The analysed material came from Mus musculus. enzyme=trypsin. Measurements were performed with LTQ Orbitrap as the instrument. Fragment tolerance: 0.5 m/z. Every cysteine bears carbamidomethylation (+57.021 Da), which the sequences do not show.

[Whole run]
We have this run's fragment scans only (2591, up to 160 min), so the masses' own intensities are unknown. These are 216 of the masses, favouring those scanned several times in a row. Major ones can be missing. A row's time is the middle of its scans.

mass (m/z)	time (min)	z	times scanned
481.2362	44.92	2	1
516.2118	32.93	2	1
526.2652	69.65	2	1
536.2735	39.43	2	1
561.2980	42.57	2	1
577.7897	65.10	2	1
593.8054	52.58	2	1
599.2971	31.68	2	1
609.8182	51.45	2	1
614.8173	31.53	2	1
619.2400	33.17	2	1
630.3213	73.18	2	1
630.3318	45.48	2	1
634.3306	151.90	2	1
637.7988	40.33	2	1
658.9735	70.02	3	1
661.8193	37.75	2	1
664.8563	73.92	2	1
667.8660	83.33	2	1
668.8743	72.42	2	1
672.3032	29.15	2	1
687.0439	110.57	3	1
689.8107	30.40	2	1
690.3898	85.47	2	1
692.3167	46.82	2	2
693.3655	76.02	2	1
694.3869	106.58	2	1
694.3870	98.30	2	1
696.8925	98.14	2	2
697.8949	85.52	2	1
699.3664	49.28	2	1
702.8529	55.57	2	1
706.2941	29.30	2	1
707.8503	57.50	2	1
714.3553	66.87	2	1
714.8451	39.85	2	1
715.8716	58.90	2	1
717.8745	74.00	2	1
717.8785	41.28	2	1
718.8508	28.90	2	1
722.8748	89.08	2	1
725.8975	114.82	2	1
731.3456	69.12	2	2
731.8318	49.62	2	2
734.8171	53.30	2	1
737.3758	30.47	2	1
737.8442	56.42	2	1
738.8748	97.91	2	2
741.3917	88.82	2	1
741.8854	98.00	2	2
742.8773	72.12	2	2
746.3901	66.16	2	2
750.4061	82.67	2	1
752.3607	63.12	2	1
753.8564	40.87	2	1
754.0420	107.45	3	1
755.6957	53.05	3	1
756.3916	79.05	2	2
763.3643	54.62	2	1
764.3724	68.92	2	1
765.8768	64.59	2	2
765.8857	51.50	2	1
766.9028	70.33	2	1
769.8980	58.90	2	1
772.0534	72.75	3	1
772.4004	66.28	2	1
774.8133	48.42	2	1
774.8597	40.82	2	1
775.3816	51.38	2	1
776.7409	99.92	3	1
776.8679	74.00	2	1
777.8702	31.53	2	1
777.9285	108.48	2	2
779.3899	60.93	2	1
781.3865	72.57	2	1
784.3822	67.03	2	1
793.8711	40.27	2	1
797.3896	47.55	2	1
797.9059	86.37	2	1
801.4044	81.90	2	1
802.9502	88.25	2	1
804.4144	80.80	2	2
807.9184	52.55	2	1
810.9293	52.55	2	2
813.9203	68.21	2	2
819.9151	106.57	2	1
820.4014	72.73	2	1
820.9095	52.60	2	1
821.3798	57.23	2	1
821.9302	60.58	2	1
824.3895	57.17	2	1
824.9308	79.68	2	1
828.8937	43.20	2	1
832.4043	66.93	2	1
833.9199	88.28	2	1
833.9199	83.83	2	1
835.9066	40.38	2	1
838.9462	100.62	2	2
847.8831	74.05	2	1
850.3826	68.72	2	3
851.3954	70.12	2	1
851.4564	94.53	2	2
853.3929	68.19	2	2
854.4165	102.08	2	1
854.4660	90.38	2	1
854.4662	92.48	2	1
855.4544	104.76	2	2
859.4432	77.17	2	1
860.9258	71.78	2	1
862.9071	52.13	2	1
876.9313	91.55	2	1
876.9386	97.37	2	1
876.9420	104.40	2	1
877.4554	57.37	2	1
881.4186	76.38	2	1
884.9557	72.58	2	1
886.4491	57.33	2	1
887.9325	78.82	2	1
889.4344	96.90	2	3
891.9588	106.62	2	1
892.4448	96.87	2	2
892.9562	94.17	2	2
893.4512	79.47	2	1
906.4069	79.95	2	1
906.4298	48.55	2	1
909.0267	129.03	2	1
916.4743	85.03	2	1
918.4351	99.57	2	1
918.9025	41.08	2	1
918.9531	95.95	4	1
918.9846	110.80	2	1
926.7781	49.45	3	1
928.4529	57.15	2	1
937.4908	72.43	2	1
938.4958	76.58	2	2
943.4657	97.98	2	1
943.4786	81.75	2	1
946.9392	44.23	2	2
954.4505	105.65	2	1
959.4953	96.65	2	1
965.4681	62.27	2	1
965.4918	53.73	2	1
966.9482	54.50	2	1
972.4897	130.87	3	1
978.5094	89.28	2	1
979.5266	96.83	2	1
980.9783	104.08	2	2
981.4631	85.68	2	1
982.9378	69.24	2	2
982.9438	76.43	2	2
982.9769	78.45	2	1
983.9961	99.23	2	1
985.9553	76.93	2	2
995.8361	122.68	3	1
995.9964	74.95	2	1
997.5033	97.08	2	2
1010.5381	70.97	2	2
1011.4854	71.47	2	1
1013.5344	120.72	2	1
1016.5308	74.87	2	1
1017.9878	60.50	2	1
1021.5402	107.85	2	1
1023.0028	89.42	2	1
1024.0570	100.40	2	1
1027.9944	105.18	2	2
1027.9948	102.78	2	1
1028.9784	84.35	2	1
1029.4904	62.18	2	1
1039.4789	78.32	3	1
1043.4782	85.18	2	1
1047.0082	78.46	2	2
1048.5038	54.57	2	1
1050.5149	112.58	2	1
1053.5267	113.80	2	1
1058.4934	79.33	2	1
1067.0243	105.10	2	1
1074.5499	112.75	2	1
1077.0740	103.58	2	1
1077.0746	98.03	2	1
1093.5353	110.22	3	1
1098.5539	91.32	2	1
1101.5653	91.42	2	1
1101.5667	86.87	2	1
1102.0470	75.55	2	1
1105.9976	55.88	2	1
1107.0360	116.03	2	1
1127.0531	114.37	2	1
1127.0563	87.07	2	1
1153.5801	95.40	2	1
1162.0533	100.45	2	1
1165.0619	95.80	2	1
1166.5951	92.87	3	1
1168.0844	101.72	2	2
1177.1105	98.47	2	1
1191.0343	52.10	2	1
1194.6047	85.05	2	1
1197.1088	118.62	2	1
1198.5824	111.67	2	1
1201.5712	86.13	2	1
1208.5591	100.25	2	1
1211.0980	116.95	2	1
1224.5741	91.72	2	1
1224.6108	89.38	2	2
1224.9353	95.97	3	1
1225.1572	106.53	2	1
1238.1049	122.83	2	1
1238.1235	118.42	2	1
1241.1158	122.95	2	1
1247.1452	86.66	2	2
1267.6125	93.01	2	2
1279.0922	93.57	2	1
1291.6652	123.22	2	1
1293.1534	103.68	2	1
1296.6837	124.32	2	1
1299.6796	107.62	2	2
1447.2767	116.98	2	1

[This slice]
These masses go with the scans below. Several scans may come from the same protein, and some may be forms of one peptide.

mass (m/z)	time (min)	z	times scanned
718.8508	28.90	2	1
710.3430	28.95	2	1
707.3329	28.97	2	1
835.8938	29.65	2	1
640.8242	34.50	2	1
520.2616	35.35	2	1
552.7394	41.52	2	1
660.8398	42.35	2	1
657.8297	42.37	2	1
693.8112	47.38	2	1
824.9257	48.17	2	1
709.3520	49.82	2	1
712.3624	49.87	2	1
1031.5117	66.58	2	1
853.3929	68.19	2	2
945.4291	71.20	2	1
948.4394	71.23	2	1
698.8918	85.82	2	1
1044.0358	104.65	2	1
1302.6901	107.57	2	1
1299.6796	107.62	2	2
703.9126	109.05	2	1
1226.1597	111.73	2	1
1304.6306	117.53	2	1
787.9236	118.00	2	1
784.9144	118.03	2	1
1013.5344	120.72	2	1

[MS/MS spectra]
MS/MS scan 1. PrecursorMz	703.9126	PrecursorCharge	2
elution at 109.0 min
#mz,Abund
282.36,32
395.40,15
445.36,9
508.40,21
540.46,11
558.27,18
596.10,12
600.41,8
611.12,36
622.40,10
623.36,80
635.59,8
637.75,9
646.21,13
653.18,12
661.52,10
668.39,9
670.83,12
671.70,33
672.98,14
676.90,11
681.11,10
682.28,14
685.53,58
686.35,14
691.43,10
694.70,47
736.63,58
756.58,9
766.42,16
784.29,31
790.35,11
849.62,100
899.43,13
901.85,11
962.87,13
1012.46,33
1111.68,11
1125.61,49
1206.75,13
Candidate: LSDEILIDILTR(+6)
Match probability: 0.99
Source protein: Hexokinase-1 (Hk1, P17710)
Fragment matches:
282.36 → y2
395.40 → y3
508.40 → y4
623.36 → y5
736.63 → y6
849.62 → y7
962.87 → y8
1206.75 → y10
445.36 → b4
558.27 → b5
784.29 → b7
899.43 → b8
1012.46 → b9
1125.61 → b10
540.46 → b5-H2O
766.42 → b7-H2O
694.70 → precursor-H2O++

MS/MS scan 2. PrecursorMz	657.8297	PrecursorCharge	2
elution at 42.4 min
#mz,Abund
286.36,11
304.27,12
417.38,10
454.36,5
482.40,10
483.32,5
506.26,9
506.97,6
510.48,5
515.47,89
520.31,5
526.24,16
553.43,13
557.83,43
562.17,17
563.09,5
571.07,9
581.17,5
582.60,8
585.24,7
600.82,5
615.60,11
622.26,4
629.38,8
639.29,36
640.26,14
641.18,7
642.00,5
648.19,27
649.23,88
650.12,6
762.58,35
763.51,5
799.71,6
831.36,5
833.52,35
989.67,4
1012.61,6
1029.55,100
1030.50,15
Candidate: VGEPVALSEEER
Match probability: 0.99
Source protein: Splicing factor 3B subunit 2 (Sf3b2, Q3UJB0)
Fragment matches:
304.27 → y2
562.17 → y4
762.58 → y6
833.52 → y7
417.38 → y7++
1029.55 → y9
515.47 → y9++
286.36 → b3
482.40 → b5
553.43 → b6
1012.61 → y9-NH3
571.07 → y10-H2O++
454.36 → a5
563.09 → y4 isotope
763.51 → y6 isotope
1030.50 → y9 isotope

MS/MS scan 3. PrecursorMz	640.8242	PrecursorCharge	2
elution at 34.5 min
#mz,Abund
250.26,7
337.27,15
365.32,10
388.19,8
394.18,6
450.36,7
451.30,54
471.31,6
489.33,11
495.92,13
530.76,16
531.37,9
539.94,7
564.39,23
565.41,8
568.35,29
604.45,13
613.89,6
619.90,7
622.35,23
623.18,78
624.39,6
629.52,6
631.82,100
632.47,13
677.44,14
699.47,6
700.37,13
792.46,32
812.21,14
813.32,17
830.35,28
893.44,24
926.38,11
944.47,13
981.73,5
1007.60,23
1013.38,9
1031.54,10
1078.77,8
Candidate: EHSPLPMRADK
Match probability: 0.90
Source protein: Uncharacterized protein (1110008E08Rik, Q9D1H3)
Fragment matches:
489.33 → y4
451.30 → b4
564.39 → b5
792.46 → b7
471.31 → y4-H2O
699.47 → y6-H2O
700.37 → y6-NH3
631.82 → precursor-H2O++
565.41 → b5 isotope

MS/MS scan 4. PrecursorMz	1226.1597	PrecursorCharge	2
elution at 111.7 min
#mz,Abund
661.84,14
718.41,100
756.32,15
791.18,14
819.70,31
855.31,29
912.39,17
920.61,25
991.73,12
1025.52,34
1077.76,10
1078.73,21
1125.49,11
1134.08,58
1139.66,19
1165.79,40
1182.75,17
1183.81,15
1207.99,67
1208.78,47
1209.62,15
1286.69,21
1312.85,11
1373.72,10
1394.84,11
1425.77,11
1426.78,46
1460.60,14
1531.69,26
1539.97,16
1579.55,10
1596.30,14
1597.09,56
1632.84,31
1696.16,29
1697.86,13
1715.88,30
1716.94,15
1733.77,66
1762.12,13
Candidate: ALPDMEVVGLNFSSATTPELLLK(+6)
Match probability: 0.99
Source protein: Cytoplasmic dynein 1 heavy chain 1 (Dync1h1, Q9JHU4)
Fragment matches:
718.41 → y6
819.70 → y7
920.61 → y8
991.73 → y9
1078.73 → y10
1165.79 → y11
1312.85 → y12
1426.78 → y13
1539.97 → y14
1597.09 → y15
1696.16 → y16
1134.08 → y21++
756.32 → b7
855.31 → b8
912.39 → b9
1025.52 → b10
1139.66 → b11
1286.69 → b12
1373.72 → b13
1460.60 → b14
1531.69 → b15
1632.84 → b16
1733.77 → b17
1715.88 → b17-H2O

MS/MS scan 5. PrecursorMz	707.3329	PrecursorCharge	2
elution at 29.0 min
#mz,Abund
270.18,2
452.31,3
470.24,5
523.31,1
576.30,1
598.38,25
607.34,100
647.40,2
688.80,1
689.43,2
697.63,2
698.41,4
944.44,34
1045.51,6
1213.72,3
Candidate: AEPATPAEAAQSDR
Match probability: 0.90
Source protein: Myb-binding protein 1A (Mybbp1a, Q7TPV4)
Fragment matches:
576.30 → y5
647.40 → y6
944.44 → y9
1045.51 → y10
1213.72 → y12
607.34 → y12++
470.24 → b5
598.38 → y12-H2O++
452.31 → b5-H2O
270.18 → a3
698.41 → precursor-H2O++

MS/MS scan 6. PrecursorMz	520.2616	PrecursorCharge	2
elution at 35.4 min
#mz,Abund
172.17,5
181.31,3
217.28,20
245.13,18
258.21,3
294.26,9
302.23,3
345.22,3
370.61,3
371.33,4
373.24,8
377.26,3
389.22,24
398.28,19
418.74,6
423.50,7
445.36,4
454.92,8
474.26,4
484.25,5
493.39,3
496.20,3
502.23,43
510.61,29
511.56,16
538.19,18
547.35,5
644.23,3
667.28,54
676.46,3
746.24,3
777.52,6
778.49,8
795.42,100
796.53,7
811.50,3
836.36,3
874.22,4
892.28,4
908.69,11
Candidate: MLQEDELR(+6)
Match probability: 0.99
Source protein: ADP-ribosylation factor 5 (Arf5, P84084)
Fragment matches:
181.31 → y1
294.26 → y2
538.19 → y4
667.28 → y5
795.42 → y6
398.28 → y6++
908.69 → y7
454.92 → y7++
245.13 → b2
373.24 → b3
502.23 → b4
746.24 → b6
777.52 → y6-H2O
389.22 → y6-H2O++
484.25 → b4-H2O
217.28 → a2
345.22 → a3
474.26 → a4
796.53 → y6 isotope

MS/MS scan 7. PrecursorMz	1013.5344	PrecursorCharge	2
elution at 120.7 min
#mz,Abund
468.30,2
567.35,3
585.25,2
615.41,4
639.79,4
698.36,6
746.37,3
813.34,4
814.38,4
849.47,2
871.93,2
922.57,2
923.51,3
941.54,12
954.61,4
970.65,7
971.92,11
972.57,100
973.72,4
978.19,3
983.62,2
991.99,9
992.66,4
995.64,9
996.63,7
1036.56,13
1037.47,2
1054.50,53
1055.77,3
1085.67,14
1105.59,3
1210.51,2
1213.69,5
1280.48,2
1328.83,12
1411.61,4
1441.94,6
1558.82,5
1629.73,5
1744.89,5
Candidate: AVITSLLDQIPEMFADTR(+6)
Match probability: 0.99
Source protein: SEC24 homolog C, COPII coat complex component (Sec24c, G3X972)
Fragment matches:
468.30 → y4
615.41 → y5
746.37 → y6
972.57 → y8
1085.67 → y9
1213.69 → y10
1328.83 → y11
871.93 → y15++
978.19 → y17++
585.25 → b6
698.36 → b7
813.34 → b8
941.54 → b9
1054.50 → b10
1411.61 → b13
1558.82 → b14
1629.73 → b15
1744.89 → b16
954.61 → y8-H2O
567.35 → b6-H2O
923.51 → b9-H2O
1036.56 → b10-H2O
973.72 → y8 isotope

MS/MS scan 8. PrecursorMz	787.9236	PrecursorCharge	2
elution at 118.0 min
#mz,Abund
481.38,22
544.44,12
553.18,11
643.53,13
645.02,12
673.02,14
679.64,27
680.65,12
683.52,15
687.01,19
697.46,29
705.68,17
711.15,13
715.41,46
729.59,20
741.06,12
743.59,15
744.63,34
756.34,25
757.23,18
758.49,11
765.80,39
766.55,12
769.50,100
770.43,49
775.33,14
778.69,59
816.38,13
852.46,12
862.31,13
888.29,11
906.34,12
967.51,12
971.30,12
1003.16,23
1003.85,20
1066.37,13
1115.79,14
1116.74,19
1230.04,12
Candidate: ESEIIDFFLGASLK(+6)
Match probability: 0.99
Source protein: Small ribosomal subunit protein uS5 (Rps2, P25444)
Fragment matches:
481.38 → y5
1003.85 → y9
1116.74 → y10
816.38 → b7-H2O
544.44 → a5
778.69 → precursor-H2O++

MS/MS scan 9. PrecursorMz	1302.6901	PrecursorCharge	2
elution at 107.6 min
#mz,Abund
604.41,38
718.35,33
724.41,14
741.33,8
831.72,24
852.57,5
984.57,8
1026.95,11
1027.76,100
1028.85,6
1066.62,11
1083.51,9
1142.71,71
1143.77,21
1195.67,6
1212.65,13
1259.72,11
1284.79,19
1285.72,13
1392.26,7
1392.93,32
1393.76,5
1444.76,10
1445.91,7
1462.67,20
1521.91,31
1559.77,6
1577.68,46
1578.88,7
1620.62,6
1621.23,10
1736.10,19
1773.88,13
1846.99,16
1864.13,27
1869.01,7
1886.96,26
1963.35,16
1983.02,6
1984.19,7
Candidate: FGNPLLVQDVESYDPVLNPVLNR(+6)
Match probability: 0.99
Source protein: Cytoplasmic dynein 1 heavy chain 1 (Dync1h1, Q9JHU4)
Fragment matches:
604.41 → y5
718.35 → y6
831.72 → y7
1027.76 → y9
1142.71 → y10
1392.93 → y12
1521.91 → y13
1621.23 → y14
1736.10 → y15
1864.13 → y16
1963.35 → y17
741.33 → b7
984.57 → b9
1083.51 → b10
1212.65 → b11
1462.67 → b13
1577.68 → b14
1773.88 → b16
1886.96 → b17
1846.99 → y16-NH3
724.41 → b7-NH3
852.57 → b8-NH3
1066.62 → b10-NH3
1195.67 → b11-NH3
1444.76 → b13-H2O
1559.77 → b14-H2O
1869.01 → b17-H2O
1983.02 → b18-H2O
1028.85 → y9 isotope
1143.77 → y10 isotope
1393.76 → y12 isotope

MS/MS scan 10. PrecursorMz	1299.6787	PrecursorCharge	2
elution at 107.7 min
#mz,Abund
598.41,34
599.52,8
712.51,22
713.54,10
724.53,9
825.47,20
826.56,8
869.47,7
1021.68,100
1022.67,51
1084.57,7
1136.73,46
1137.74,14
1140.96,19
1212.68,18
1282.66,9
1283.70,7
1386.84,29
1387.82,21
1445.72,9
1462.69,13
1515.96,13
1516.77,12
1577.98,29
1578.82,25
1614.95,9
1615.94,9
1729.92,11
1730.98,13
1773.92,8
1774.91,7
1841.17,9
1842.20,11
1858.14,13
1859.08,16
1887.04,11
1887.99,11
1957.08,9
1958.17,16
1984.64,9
Compared with scan 9, this peptide measures about 6.02 Da lighter. Recurring here: scan 9's b11, b13, b16 and b17. Moved by the same mass: scan 9's y5 to 598.41, y6 to 712.51, y7 to 825.47, y9 to 1021.68, y10 to 1136.73.
Candidate: FGNPLLVQDVESYDPVLNPVLNR
Match probability: 0.99
Source protein: Cytoplasmic dynein 1 heavy chain 1 (Dync1h1, Q9JHU4)
Fragment matches:
598.41 → y5
712.51 → y6
825.47 → y7
1021.68 → y9
1136.73 → y10
1386.84 → y12
1515.96 → y13
1614.95 → y14
1729.92 → y15
1858.14 → y16
1957.08 → y17
1140.96 → y20++
869.47 → b8
1212.68 → b11
1462.69 → b13
1773.92 → b16
1887.04 → b17
724.53 → b7-NH3
1445.72 → b13-NH3
1282.66 → b12-NH3 or y11-NH3
599.52 → y5 isotope
826.56 → y7 isotope
1022.67 → y9 isotope
1137.74 → y10 isotope
1387.82 → y12 isotope
1516.77 → y13 isotope
1615.94 → y14 isotope
1730.98 → y15 isotope
1774.91 → b16 isotope
1859.08 → y16 isotope
1887.99 → b17 isotope

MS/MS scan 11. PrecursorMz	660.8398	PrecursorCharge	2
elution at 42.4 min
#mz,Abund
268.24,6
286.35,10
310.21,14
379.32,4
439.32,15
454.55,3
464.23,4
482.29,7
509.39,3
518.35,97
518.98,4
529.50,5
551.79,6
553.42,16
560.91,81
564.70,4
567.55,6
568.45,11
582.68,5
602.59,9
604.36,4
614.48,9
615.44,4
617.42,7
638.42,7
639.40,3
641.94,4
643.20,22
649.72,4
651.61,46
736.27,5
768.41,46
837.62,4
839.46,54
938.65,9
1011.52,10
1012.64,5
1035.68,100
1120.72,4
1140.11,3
Relative to scan 2, the neutral mass is about 6.02 Da heavier. The peaks in common include scan 2's b3, b5 and b6. Moved by the same mass: that scan's y2 to 310.21, y4 to 568.45, y6 to 768.41, y7 to 839.46, y9 to 1035.68.
Candidate: VGEPVALSEEER(+6)
Match probability: 0.99
Source protein: Splicing factor 3B subunit 2 (Sf3b2, Q3UJB0)
Fragment matches:
310.21 → y2
439.32 → y3
568.45 → y4
768.41 → y6
839.46 → y7
938.65 → y8
1035.68 → y9
518.35 → y9++
286.35 → b3
482.29 → b5
553.42 → b6
1011.52 → b10
602.59 → y11-H2O++
268.24 → b3-H2O
464.23 → b5-H2O
454.55 → a5
651.61 → precursor-H2O++
1012.64 → b10 isotope

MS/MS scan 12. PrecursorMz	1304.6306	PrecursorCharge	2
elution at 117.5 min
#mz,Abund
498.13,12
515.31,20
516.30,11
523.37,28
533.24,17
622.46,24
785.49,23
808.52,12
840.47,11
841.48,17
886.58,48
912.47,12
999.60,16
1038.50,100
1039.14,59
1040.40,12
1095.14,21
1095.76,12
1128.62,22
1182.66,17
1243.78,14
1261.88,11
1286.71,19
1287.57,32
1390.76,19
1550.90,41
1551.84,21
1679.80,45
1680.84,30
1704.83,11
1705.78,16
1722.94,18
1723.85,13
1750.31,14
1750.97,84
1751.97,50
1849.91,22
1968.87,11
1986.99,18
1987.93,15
Candidate: GNFTLPEVAECFDEITYVELQK(+6)
Match probability: 0.99
Source protein: Heterogeneous nuclear ribonucleoprotein U (Hnrnpu, Q8VEK3)
Fragment matches:
523.37 → y4
622.46 → y5
785.49 → y6
886.58 → y7
999.60 → y8
1128.62 → y9
1243.78 → y10
1390.76 → y11
1550.90 → y12
1679.80 → y13
1750.97 → y14
1849.91 → y15
1038.50 → y17++
1095.14 → y18++
533.24 → b5
1722.94 → b15
1986.99 → b17
515.31 → b5-H2O
840.47 → b8-H2O
841.48 → b8-NH3
912.47 → b9-NH3
1040.40 → b10-H2O
1704.83 → b15-H2O
1705.78 → b15-NH3
1968.87 → b17-H2O
1551.84 → y12 isotope
1680.84 → y13 isotope
1723.85 → b15 isotope
1751.97 → y14 isotope
1987.93 → b17 isotope

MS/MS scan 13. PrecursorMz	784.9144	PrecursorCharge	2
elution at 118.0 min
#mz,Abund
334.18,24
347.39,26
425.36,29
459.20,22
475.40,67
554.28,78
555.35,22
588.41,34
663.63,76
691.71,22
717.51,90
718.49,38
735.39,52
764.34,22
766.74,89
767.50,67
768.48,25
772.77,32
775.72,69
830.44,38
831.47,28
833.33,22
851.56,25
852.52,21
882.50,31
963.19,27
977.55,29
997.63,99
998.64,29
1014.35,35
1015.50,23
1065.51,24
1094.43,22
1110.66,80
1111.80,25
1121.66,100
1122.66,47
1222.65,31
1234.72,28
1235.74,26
Against scan 8, this peptide measures about 6.02 Da lighter. Shifted by that mass: that scan's y5 to 475.40, y9 to 997.63, y10 to 1110.66.
Candidate: ESEIIDFFLGASLK
Match probability: 0.99
Source protein: Small ribosomal subunit protein uS5 (Rps2, P25444)
Fragment matches:
347.39 → y3
475.40 → y5
588.41 → y6
735.39 → y7
882.50 → y8
997.63 → y9
1110.66 → y10
459.20 → b4
1094.43 → b9
1222.65 → b11
554.28 → b5-H2O
775.72 → precursor-H2O++
555.35 → b5-H2O isotope
998.64 → y9 isotope
1111.80 → y10 isotope

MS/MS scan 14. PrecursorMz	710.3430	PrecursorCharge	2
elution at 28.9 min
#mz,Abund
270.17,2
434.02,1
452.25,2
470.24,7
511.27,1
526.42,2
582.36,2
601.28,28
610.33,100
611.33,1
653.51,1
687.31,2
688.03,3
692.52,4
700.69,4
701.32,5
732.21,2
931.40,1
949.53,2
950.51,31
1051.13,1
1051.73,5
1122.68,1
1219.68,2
Compared with scan 5, the neutral mass is about 6.02 Da heavier. Shared peaks include scan 5's b5. Moved by the same mass, divided by the ion's charge: that scan's y5 to 582.36, y9 to 950.51, y10 to 1051.73, y12 to 1219.68, y12++ to 610.33.
Candidate: AEPATPAEAAQSDR(+6)
Match probability: 0.99
Source protein: Myb-binding protein 1A (Mybbp1a, Q7TPV4)
Fragment matches:
511.27 → y4
582.36 → y5
950.51 → y9
1051.73 → y10
526.42 → y10++
1219.68 → y12
610.33 → y12++
470.24 → b5
601.28 → y12-H2O++
452.25 → b5-H2O
270.17 → a3
701.32 → precursor-H2O++

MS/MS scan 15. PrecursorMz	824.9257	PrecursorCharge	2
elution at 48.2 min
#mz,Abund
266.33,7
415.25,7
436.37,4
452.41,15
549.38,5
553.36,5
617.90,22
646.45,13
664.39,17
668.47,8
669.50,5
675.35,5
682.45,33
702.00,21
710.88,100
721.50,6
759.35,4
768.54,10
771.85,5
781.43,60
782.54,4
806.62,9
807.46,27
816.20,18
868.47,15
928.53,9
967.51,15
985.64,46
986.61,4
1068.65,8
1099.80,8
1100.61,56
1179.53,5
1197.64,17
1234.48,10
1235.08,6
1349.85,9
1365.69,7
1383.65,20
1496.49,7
Candidate: IDADK(+6)DGFVTEGELK(+6)
Match probability: 0.99
Source protein: a variant or close relative of Calumenin (Calu, O35887)
Fragment matches:
266.33 → y2
452.41 → y4
682.45 → y6
781.43 → y7
928.53 → y8
985.64 → y9
1100.61 → y10
617.90 → y11++
1349.85 → y12
675.35 → y12++
710.88 → y13++
768.54 → y14++
415.25 → b4
549.38 → b5
664.39 → b6
721.50 → b7
868.47 → b8
967.51 → b9
1068.65 → b10
1197.64 → b11
1383.65 → b13
702.00 → y13-H2O++
759.35 → y14-H2O++
646.45 → b6-H2O
1179.53 → b11-H2O
1365.69 → b13-H2O
816.20 → precursor-H2O++
782.54 → y7 isotope
986.61 → y9 isotope

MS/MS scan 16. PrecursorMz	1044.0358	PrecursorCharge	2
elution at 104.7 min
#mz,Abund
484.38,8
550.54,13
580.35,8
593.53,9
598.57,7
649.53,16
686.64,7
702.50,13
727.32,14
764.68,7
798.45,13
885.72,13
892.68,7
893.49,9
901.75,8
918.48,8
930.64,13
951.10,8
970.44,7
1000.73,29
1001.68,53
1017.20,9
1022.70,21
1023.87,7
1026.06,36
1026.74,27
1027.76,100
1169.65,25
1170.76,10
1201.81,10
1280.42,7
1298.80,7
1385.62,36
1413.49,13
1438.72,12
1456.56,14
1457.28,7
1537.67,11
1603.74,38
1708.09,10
Candidate: LPSSVFASEFEEDVGLLNK(+6)
Match probability: 0.99
Source protein: Protein LTV1 homolog (Ltv1, Q6NSQ7)
Fragment matches:
550.54 → y5
649.53 → y6
764.68 → y7
893.49 → y8
1022.70 → y9
1169.65 → y10
1298.80 → y11
1385.62 → y12
1456.56 → y13
1603.74 → y14
484.38 → b5
702.50 → b7
918.48 → b9
1438.72 → b13
1537.67 → b14
1708.09 → b16
1023.87 → y9 isotope
1170.76 → y10 isotope

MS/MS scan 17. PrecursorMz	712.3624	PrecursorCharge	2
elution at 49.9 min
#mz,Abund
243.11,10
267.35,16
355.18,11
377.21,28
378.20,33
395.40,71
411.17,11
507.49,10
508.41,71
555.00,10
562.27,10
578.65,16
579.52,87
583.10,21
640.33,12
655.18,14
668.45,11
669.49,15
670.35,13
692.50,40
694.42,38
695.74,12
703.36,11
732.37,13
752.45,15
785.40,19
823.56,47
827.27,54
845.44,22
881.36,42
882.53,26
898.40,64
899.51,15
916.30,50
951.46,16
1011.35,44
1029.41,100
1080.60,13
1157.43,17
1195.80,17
Candidate: EVDEQMLAIQNK(+6)
Match probability: 0.99
Source protein: Tubulin beta-6 chain (Tubb6, Q922F4)
Fragment matches:
267.35 → y2
395.40 → y3
508.41 → y4
579.52 → y5
692.50 → y6
823.56 → y7
951.46 → y8
1080.60 → y9
1195.80 → y10
732.37 → b6
845.44 → b7
916.30 → b8
1029.41 → b9
1157.43 → b10
377.21 → y3-H2O
562.27 → y5-NH3
583.10 → b5-H2O
898.40 → b8-H2O
703.36 → precursor-H2O++

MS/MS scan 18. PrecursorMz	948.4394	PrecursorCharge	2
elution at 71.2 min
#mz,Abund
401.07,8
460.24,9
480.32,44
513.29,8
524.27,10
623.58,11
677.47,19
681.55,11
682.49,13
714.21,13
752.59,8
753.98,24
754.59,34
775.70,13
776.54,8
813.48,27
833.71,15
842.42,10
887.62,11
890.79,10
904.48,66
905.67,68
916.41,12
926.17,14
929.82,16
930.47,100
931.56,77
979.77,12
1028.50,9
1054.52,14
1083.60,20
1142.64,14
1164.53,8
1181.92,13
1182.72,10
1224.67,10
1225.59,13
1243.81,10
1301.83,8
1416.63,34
Candidate: AMADPEVQQIMSDPAMR(+6)
Match probability: 0.99
Source protein: Stress-induced-phosphoprotein 1 (Stip1, Q60864)
Fragment matches:
480.32 → y4
682.49 → y6
813.48 → y7
1054.52 → y9
754.59 → y13++
714.21 → b7
842.42 → b8
1083.60 → b10
1301.83 → b12
1416.63 → b13
1164.53 → y10-H2O

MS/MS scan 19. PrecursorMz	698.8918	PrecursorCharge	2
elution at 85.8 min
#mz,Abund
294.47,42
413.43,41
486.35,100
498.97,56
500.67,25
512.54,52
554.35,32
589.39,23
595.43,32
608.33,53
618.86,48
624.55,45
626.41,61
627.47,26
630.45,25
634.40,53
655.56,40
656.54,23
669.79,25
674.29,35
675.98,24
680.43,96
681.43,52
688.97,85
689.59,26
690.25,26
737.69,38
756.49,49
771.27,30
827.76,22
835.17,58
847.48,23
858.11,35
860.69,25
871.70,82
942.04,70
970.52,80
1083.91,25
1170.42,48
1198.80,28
Candidate: LLSLVDDEAFIR(+6)
Match probability: 0.99
Source protein: Glycogen phosphorylase, brain form (Pygb, Q8CI94)
Fragment matches:
294.47 → y2
512.54 → y4
756.49 → y6
871.70 → y7
970.52 → y8
1083.91 → y9
1170.42 → y10
1198.80 → b11-H2O
690.25 → precursor-H2O++

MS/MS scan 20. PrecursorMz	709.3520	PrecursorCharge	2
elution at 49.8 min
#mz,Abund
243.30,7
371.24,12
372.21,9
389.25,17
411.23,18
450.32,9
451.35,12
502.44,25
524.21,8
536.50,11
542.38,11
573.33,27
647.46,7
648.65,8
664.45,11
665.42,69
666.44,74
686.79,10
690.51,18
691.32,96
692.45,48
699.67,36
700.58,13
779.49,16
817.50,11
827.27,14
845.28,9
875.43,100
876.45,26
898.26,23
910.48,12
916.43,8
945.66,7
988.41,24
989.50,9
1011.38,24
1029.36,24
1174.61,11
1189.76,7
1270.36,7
Relative to scan 17, this peptide measures about 6.02 Da lighter. The peaks in common include scan 17's b7, b8 and b9. Moved by the same mass: that scan's y3 to 389.25, y4 to 502.44, y5 to 573.33, y7 to 817.50, y8 to 945.66.
Candidate: EVDEQMLAIQNK
Match probability: 0.99
Source protein: Tubulin beta-6 chain (Tubb6, Q922F4)
Fragment matches:
389.25 → y3
502.44 → y4
573.33 → y5
817.50 → y7
945.66 → y8
1189.76 → y10
845.28 → b7
916.43 → b8
1029.36 → b9
243.30 → y2-H2O
371.24 → y3-H2O
827.27 → b7-H2O
898.26 → b8-H2O
1011.38 → b9-H2O

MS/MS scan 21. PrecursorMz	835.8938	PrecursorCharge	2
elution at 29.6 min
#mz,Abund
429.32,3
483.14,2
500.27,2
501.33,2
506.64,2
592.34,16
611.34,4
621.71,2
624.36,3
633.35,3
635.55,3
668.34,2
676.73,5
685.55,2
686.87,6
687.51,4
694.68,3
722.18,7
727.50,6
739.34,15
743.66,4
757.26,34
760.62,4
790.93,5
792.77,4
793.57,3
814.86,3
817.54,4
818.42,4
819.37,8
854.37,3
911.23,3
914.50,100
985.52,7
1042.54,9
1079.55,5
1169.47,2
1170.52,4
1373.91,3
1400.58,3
Candidate: DGEAGAQGAPGPAGPAGER(+6)
Match probability: 0.99
Source protein: Collagen alpha-1(I) chain (Col1a1, P11087)
Fragment matches:
592.34 → y6
817.54 → y9
914.50 → y10
985.52 → y11
1042.54 → y12
1170.52 → y13
685.55 → y16++
757.26 → b9
854.37 → b10
911.23 → b11
1079.55 → b13
483.14 → b6-H2O
611.34 → b7-H2O
668.34 → b8-H2O
739.34 → b9-H2O

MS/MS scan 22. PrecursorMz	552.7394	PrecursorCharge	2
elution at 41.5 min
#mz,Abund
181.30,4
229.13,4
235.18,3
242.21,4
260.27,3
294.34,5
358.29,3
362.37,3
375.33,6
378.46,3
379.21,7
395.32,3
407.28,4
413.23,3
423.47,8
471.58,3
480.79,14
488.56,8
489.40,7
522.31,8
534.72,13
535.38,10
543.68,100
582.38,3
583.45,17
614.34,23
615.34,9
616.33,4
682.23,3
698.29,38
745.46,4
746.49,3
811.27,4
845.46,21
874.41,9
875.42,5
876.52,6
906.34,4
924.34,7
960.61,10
Candidate: GSDFDCELR(+6)
Match probability: 0.99
Source protein: Heterogeneous nuclear ribonucleoprotein K (Hnrnpk, P61979)
Fragment matches:
181.30 → y1
294.34 → y2
423.47 → y3
583.45 → y4
698.29 → y5
845.46 → y6
960.61 → y7
480.79 → y7++
260.27 → b3
407.28 → b4
522.31 → b5
682.23 → b6
811.27 → b7
924.34 → b8
242.21 → b3-H2O
906.34 → b8-H2O
543.68 → precursor-H2O++

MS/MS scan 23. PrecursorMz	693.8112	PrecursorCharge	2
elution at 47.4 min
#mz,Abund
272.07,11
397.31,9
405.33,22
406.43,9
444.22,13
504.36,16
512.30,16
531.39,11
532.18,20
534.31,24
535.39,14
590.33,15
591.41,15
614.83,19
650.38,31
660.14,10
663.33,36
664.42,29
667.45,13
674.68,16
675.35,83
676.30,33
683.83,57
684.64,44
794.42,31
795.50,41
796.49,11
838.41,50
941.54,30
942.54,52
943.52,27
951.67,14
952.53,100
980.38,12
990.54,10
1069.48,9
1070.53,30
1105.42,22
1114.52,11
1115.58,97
Candidate: TGLYNYYDDEK(+6)
Match probability: 0.99
Source protein: Serpin H1 (Serpinh1, P19324)
Fragment matches:
397.31 → y3
512.30 → y4
675.35 → y5
838.41 → y6
952.53 → y7
1115.58 → y8
614.83 → y9++
272.07 → b3
990.54 → b8
1105.42 → b9
531.39 → b5-H2O
676.30 → y5 isotope

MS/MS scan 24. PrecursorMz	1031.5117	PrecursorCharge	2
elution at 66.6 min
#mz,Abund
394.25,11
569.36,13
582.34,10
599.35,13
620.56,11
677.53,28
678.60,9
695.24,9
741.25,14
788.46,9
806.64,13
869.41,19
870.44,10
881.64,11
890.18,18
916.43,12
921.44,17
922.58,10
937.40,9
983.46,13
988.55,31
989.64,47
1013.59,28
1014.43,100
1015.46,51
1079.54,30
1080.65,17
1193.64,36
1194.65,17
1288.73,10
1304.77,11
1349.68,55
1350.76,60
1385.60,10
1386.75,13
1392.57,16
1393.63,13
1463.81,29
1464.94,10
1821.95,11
Candidate: LAVWEAAQNGTDEGPEGLAK(+6)
Match probability: 0.99
Source protein: Ubiquitin-associated protein 2 (Ubap2, Q91VX2)
Fragment matches:
394.25 → y4
620.56 → y6
677.53 → y7
806.64 → y8
921.44 → y9
1079.54 → y11
1193.64 → y12
1392.57 → y14
1463.81 → y15
890.18 → y17++
599.35 → b5
741.25 → b7
869.41 → b8
983.46 → b9
1385.60 → b13
788.46 → y8-H2O
1821.95 → b18-NH3
678.60 → y7 isotope
870.44 → b8 isotope
922.58 → y9 isotope
1080.65 → y11 isotope
1194.65 → y12 isotope
1393.63 → y14 isotope
1464.94 → y15 isotope

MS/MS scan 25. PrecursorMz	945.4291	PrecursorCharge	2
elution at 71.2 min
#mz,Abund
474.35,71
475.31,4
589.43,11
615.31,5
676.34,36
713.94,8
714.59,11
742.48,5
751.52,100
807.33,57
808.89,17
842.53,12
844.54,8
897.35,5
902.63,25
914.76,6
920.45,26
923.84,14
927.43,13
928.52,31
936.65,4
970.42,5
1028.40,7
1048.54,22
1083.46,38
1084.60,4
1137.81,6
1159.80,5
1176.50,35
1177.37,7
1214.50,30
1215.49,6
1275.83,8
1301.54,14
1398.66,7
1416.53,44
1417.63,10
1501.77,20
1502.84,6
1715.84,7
Against scan 18, this peptide measures about 6.02 Da lighter. Shared peaks include scan 18's b7, b8, b10, b12 and b13. Moved by the same mass, divided by the ion's charge: that scan's y4 to 474.35, y6 to 676.34, y7 to 807.33, y9 to 1048.54, y13++ to 751.52.
Candidate: AMADPEVQQIMSDPAMR
Match probability: 0.99
Source protein: Stress-induced-phosphoprotein 1 (Stip1, Q60864)
Fragment matches:
474.35 → y4
589.43 → y5
676.34 → y6
807.33 → y7
920.45 → y8
1048.54 → y9
1176.50 → y10
1275.83 → y11
1501.77 → y13
751.52 → y13++
808.89 → y14++
844.54 → y15++
615.31 → b6
714.59 → b7
842.53 → b8
970.42 → b9
1083.46 → b10
1214.50 → b11
1301.54 → b12
1416.53 → b13
1715.84 → b16
902.63 → y8-H2O
742.48 → y13-H2O++
1398.66 → b13-H2O
936.65 → precursor-H2O++
475.31 → y4 isotope
1084.60 → b10 isotope
1177.37 → y10 isotope
1215.49 → b11 isotope
1417.63 → b13 isotope
1502.84 → y13 isotope

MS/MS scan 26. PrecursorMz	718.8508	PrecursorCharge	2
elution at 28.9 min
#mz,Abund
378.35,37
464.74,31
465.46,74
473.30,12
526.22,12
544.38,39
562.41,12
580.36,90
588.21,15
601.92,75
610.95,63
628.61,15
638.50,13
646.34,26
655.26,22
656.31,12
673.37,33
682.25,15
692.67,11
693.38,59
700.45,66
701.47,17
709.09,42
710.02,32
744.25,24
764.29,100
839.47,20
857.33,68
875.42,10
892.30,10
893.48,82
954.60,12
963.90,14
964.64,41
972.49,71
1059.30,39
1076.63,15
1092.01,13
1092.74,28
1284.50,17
Candidate: SEQQAEALDSPQK(+6)
Match probability: 0.99
Source protein: Leucine-rich repeat flightless-interacting protein 1 (Lrrfip1, Q3UZ39)
Fragment matches:
378.35 → y3
465.46 → y4
580.36 → y5
693.38 → y6
764.29 → y7
893.48 → y8
964.64 → y9
1092.74 → y10
610.95 → y11++
473.30 → b4
544.38 → b5
673.37 → b6
744.25 → b7
857.33 → b8
972.49 → b9
1059.30 → b10
1284.50 → b12
562.41 → y5-H2O
875.42 → y8-H2O
526.22 → b5-H2O
655.26 → b6-H2O
839.47 → b8-H2O
954.60 → b9-H2O

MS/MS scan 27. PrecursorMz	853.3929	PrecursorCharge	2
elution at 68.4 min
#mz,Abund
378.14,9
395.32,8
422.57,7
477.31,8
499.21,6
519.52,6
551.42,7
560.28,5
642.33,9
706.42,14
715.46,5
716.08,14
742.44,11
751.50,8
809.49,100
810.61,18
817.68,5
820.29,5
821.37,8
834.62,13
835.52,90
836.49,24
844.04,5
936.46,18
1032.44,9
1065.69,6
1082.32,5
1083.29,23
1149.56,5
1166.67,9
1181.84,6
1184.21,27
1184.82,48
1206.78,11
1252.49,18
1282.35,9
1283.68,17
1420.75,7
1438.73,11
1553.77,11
Candidate: GFAFVTFDDHDSVDK(+6)
Match probability: 0.99
Source protein: Heterogeneous nuclear ribonucleoprotein A1 (Hnrnpa1, P49312)
Fragment matches:
706.42 → y6
821.37 → y7
936.46 → y8
1083.29 → y9
1184.82 → y10
1283.68 → y11
642.33 → y11++
716.08 → y12++
751.50 → y13++
1252.49 → b11
1438.73 → b13
1553.77 → b14
551.42 → y5-H2O
1065.69 → y9-H2O
1166.67 → y10-H2O
1420.75 → b13-H2O
395.32 → a4
742.44 → a7 or y13-H2O++

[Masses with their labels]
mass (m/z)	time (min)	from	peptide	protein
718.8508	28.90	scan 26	SEQQAEALDSPQK(+6)	Lrrfip1
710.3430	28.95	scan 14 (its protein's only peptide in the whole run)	AEPATPAEAAQSDR(+6)	Mybbp1a (rests on one peptide)
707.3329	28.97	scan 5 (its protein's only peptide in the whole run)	AEPATPAEAAQSDR	Mybbp1a (rests on one peptide)
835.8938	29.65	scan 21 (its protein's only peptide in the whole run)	DGEAGAQGAPGPAGPAGER(+6)	Col1a1 (rests on one peptide)
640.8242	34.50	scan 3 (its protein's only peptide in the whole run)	EHSPLPMRADK	Uncharacterized protein (Q9D1H3) (rests on one peptide)
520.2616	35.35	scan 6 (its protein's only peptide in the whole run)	MLQEDELR(+6)	Arf5 (rests on one peptide)
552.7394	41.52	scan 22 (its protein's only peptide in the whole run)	GSDFDCELR(+6)	Hnrnpk (rests on one peptide)
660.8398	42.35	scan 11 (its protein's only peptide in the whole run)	VGEPVALSEEER(+6)	Sf3b2 (rests on one peptide)
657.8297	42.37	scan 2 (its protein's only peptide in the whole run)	VGEPVALSEEER	Sf3b2 (rests on one peptide)
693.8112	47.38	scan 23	TGLYNYYDDEK(+6)	Serpinh1
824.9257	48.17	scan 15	IDADK(+6)DGFVTEGELK(+6)	a variant or close relative of Calu
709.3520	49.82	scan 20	EVDEQMLAIQNK	Tubb6
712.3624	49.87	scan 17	EVDEQMLAIQNK(+6)	Tubb6
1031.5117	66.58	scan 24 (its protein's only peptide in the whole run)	LAVWEAAQNGTDEGPEGLAK(+6)	Ubap2 (rests on one peptide)
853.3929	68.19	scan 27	GFAFVTFDDHDSVDK(+6)	Hnrnpa1
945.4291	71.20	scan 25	AMADPEVQQIMSDPAMR	Stip1
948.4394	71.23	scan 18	AMADPEVQQIMSDPAMR(+6)	Stip1
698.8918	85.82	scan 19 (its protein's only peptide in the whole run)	LLSLVDDEAFIR(+6)	Pygb (rests on one peptide)
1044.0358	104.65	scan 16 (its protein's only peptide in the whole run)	LPSSVFASEFEEDVGLLNK(+6)	Ltv1 (rests on one peptide)
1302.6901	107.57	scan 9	FGNPLLVQDVESYDPVLNPVLNR(+6)	Dync1h1
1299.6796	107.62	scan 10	FGNPLLVQDVESYDPVLNPVLNR	Dync1h1
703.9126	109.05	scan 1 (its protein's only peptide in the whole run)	LSDEILIDILTR(+6)	Hk1 (rests on one peptide)
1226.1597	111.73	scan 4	ALPDMEVVGLNFSSATTPELLLK(+6)	Dync1h1
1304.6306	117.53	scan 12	GNFTLPEVAECFDEITYVELQK(+6)	Hnrnpu
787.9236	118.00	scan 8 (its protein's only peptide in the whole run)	ESEIIDFFLGASLK(+6)	Rps2 (rests on one peptide)
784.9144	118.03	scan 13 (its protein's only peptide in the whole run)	ESEIIDFFLGASLK	Rps2 (rests on one peptide)
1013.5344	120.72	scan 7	AVITSLLDQIPEMFADTR(+6)	Sec24c

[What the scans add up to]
- Scans 4, 9 and 10: 2 peptides of Cytoplasmic dynein 1 heavy chain 1 (Dync1h1, Q9JHU4). These scans cover residues 2609-2631 and 3627-3649 of its 4644 residues.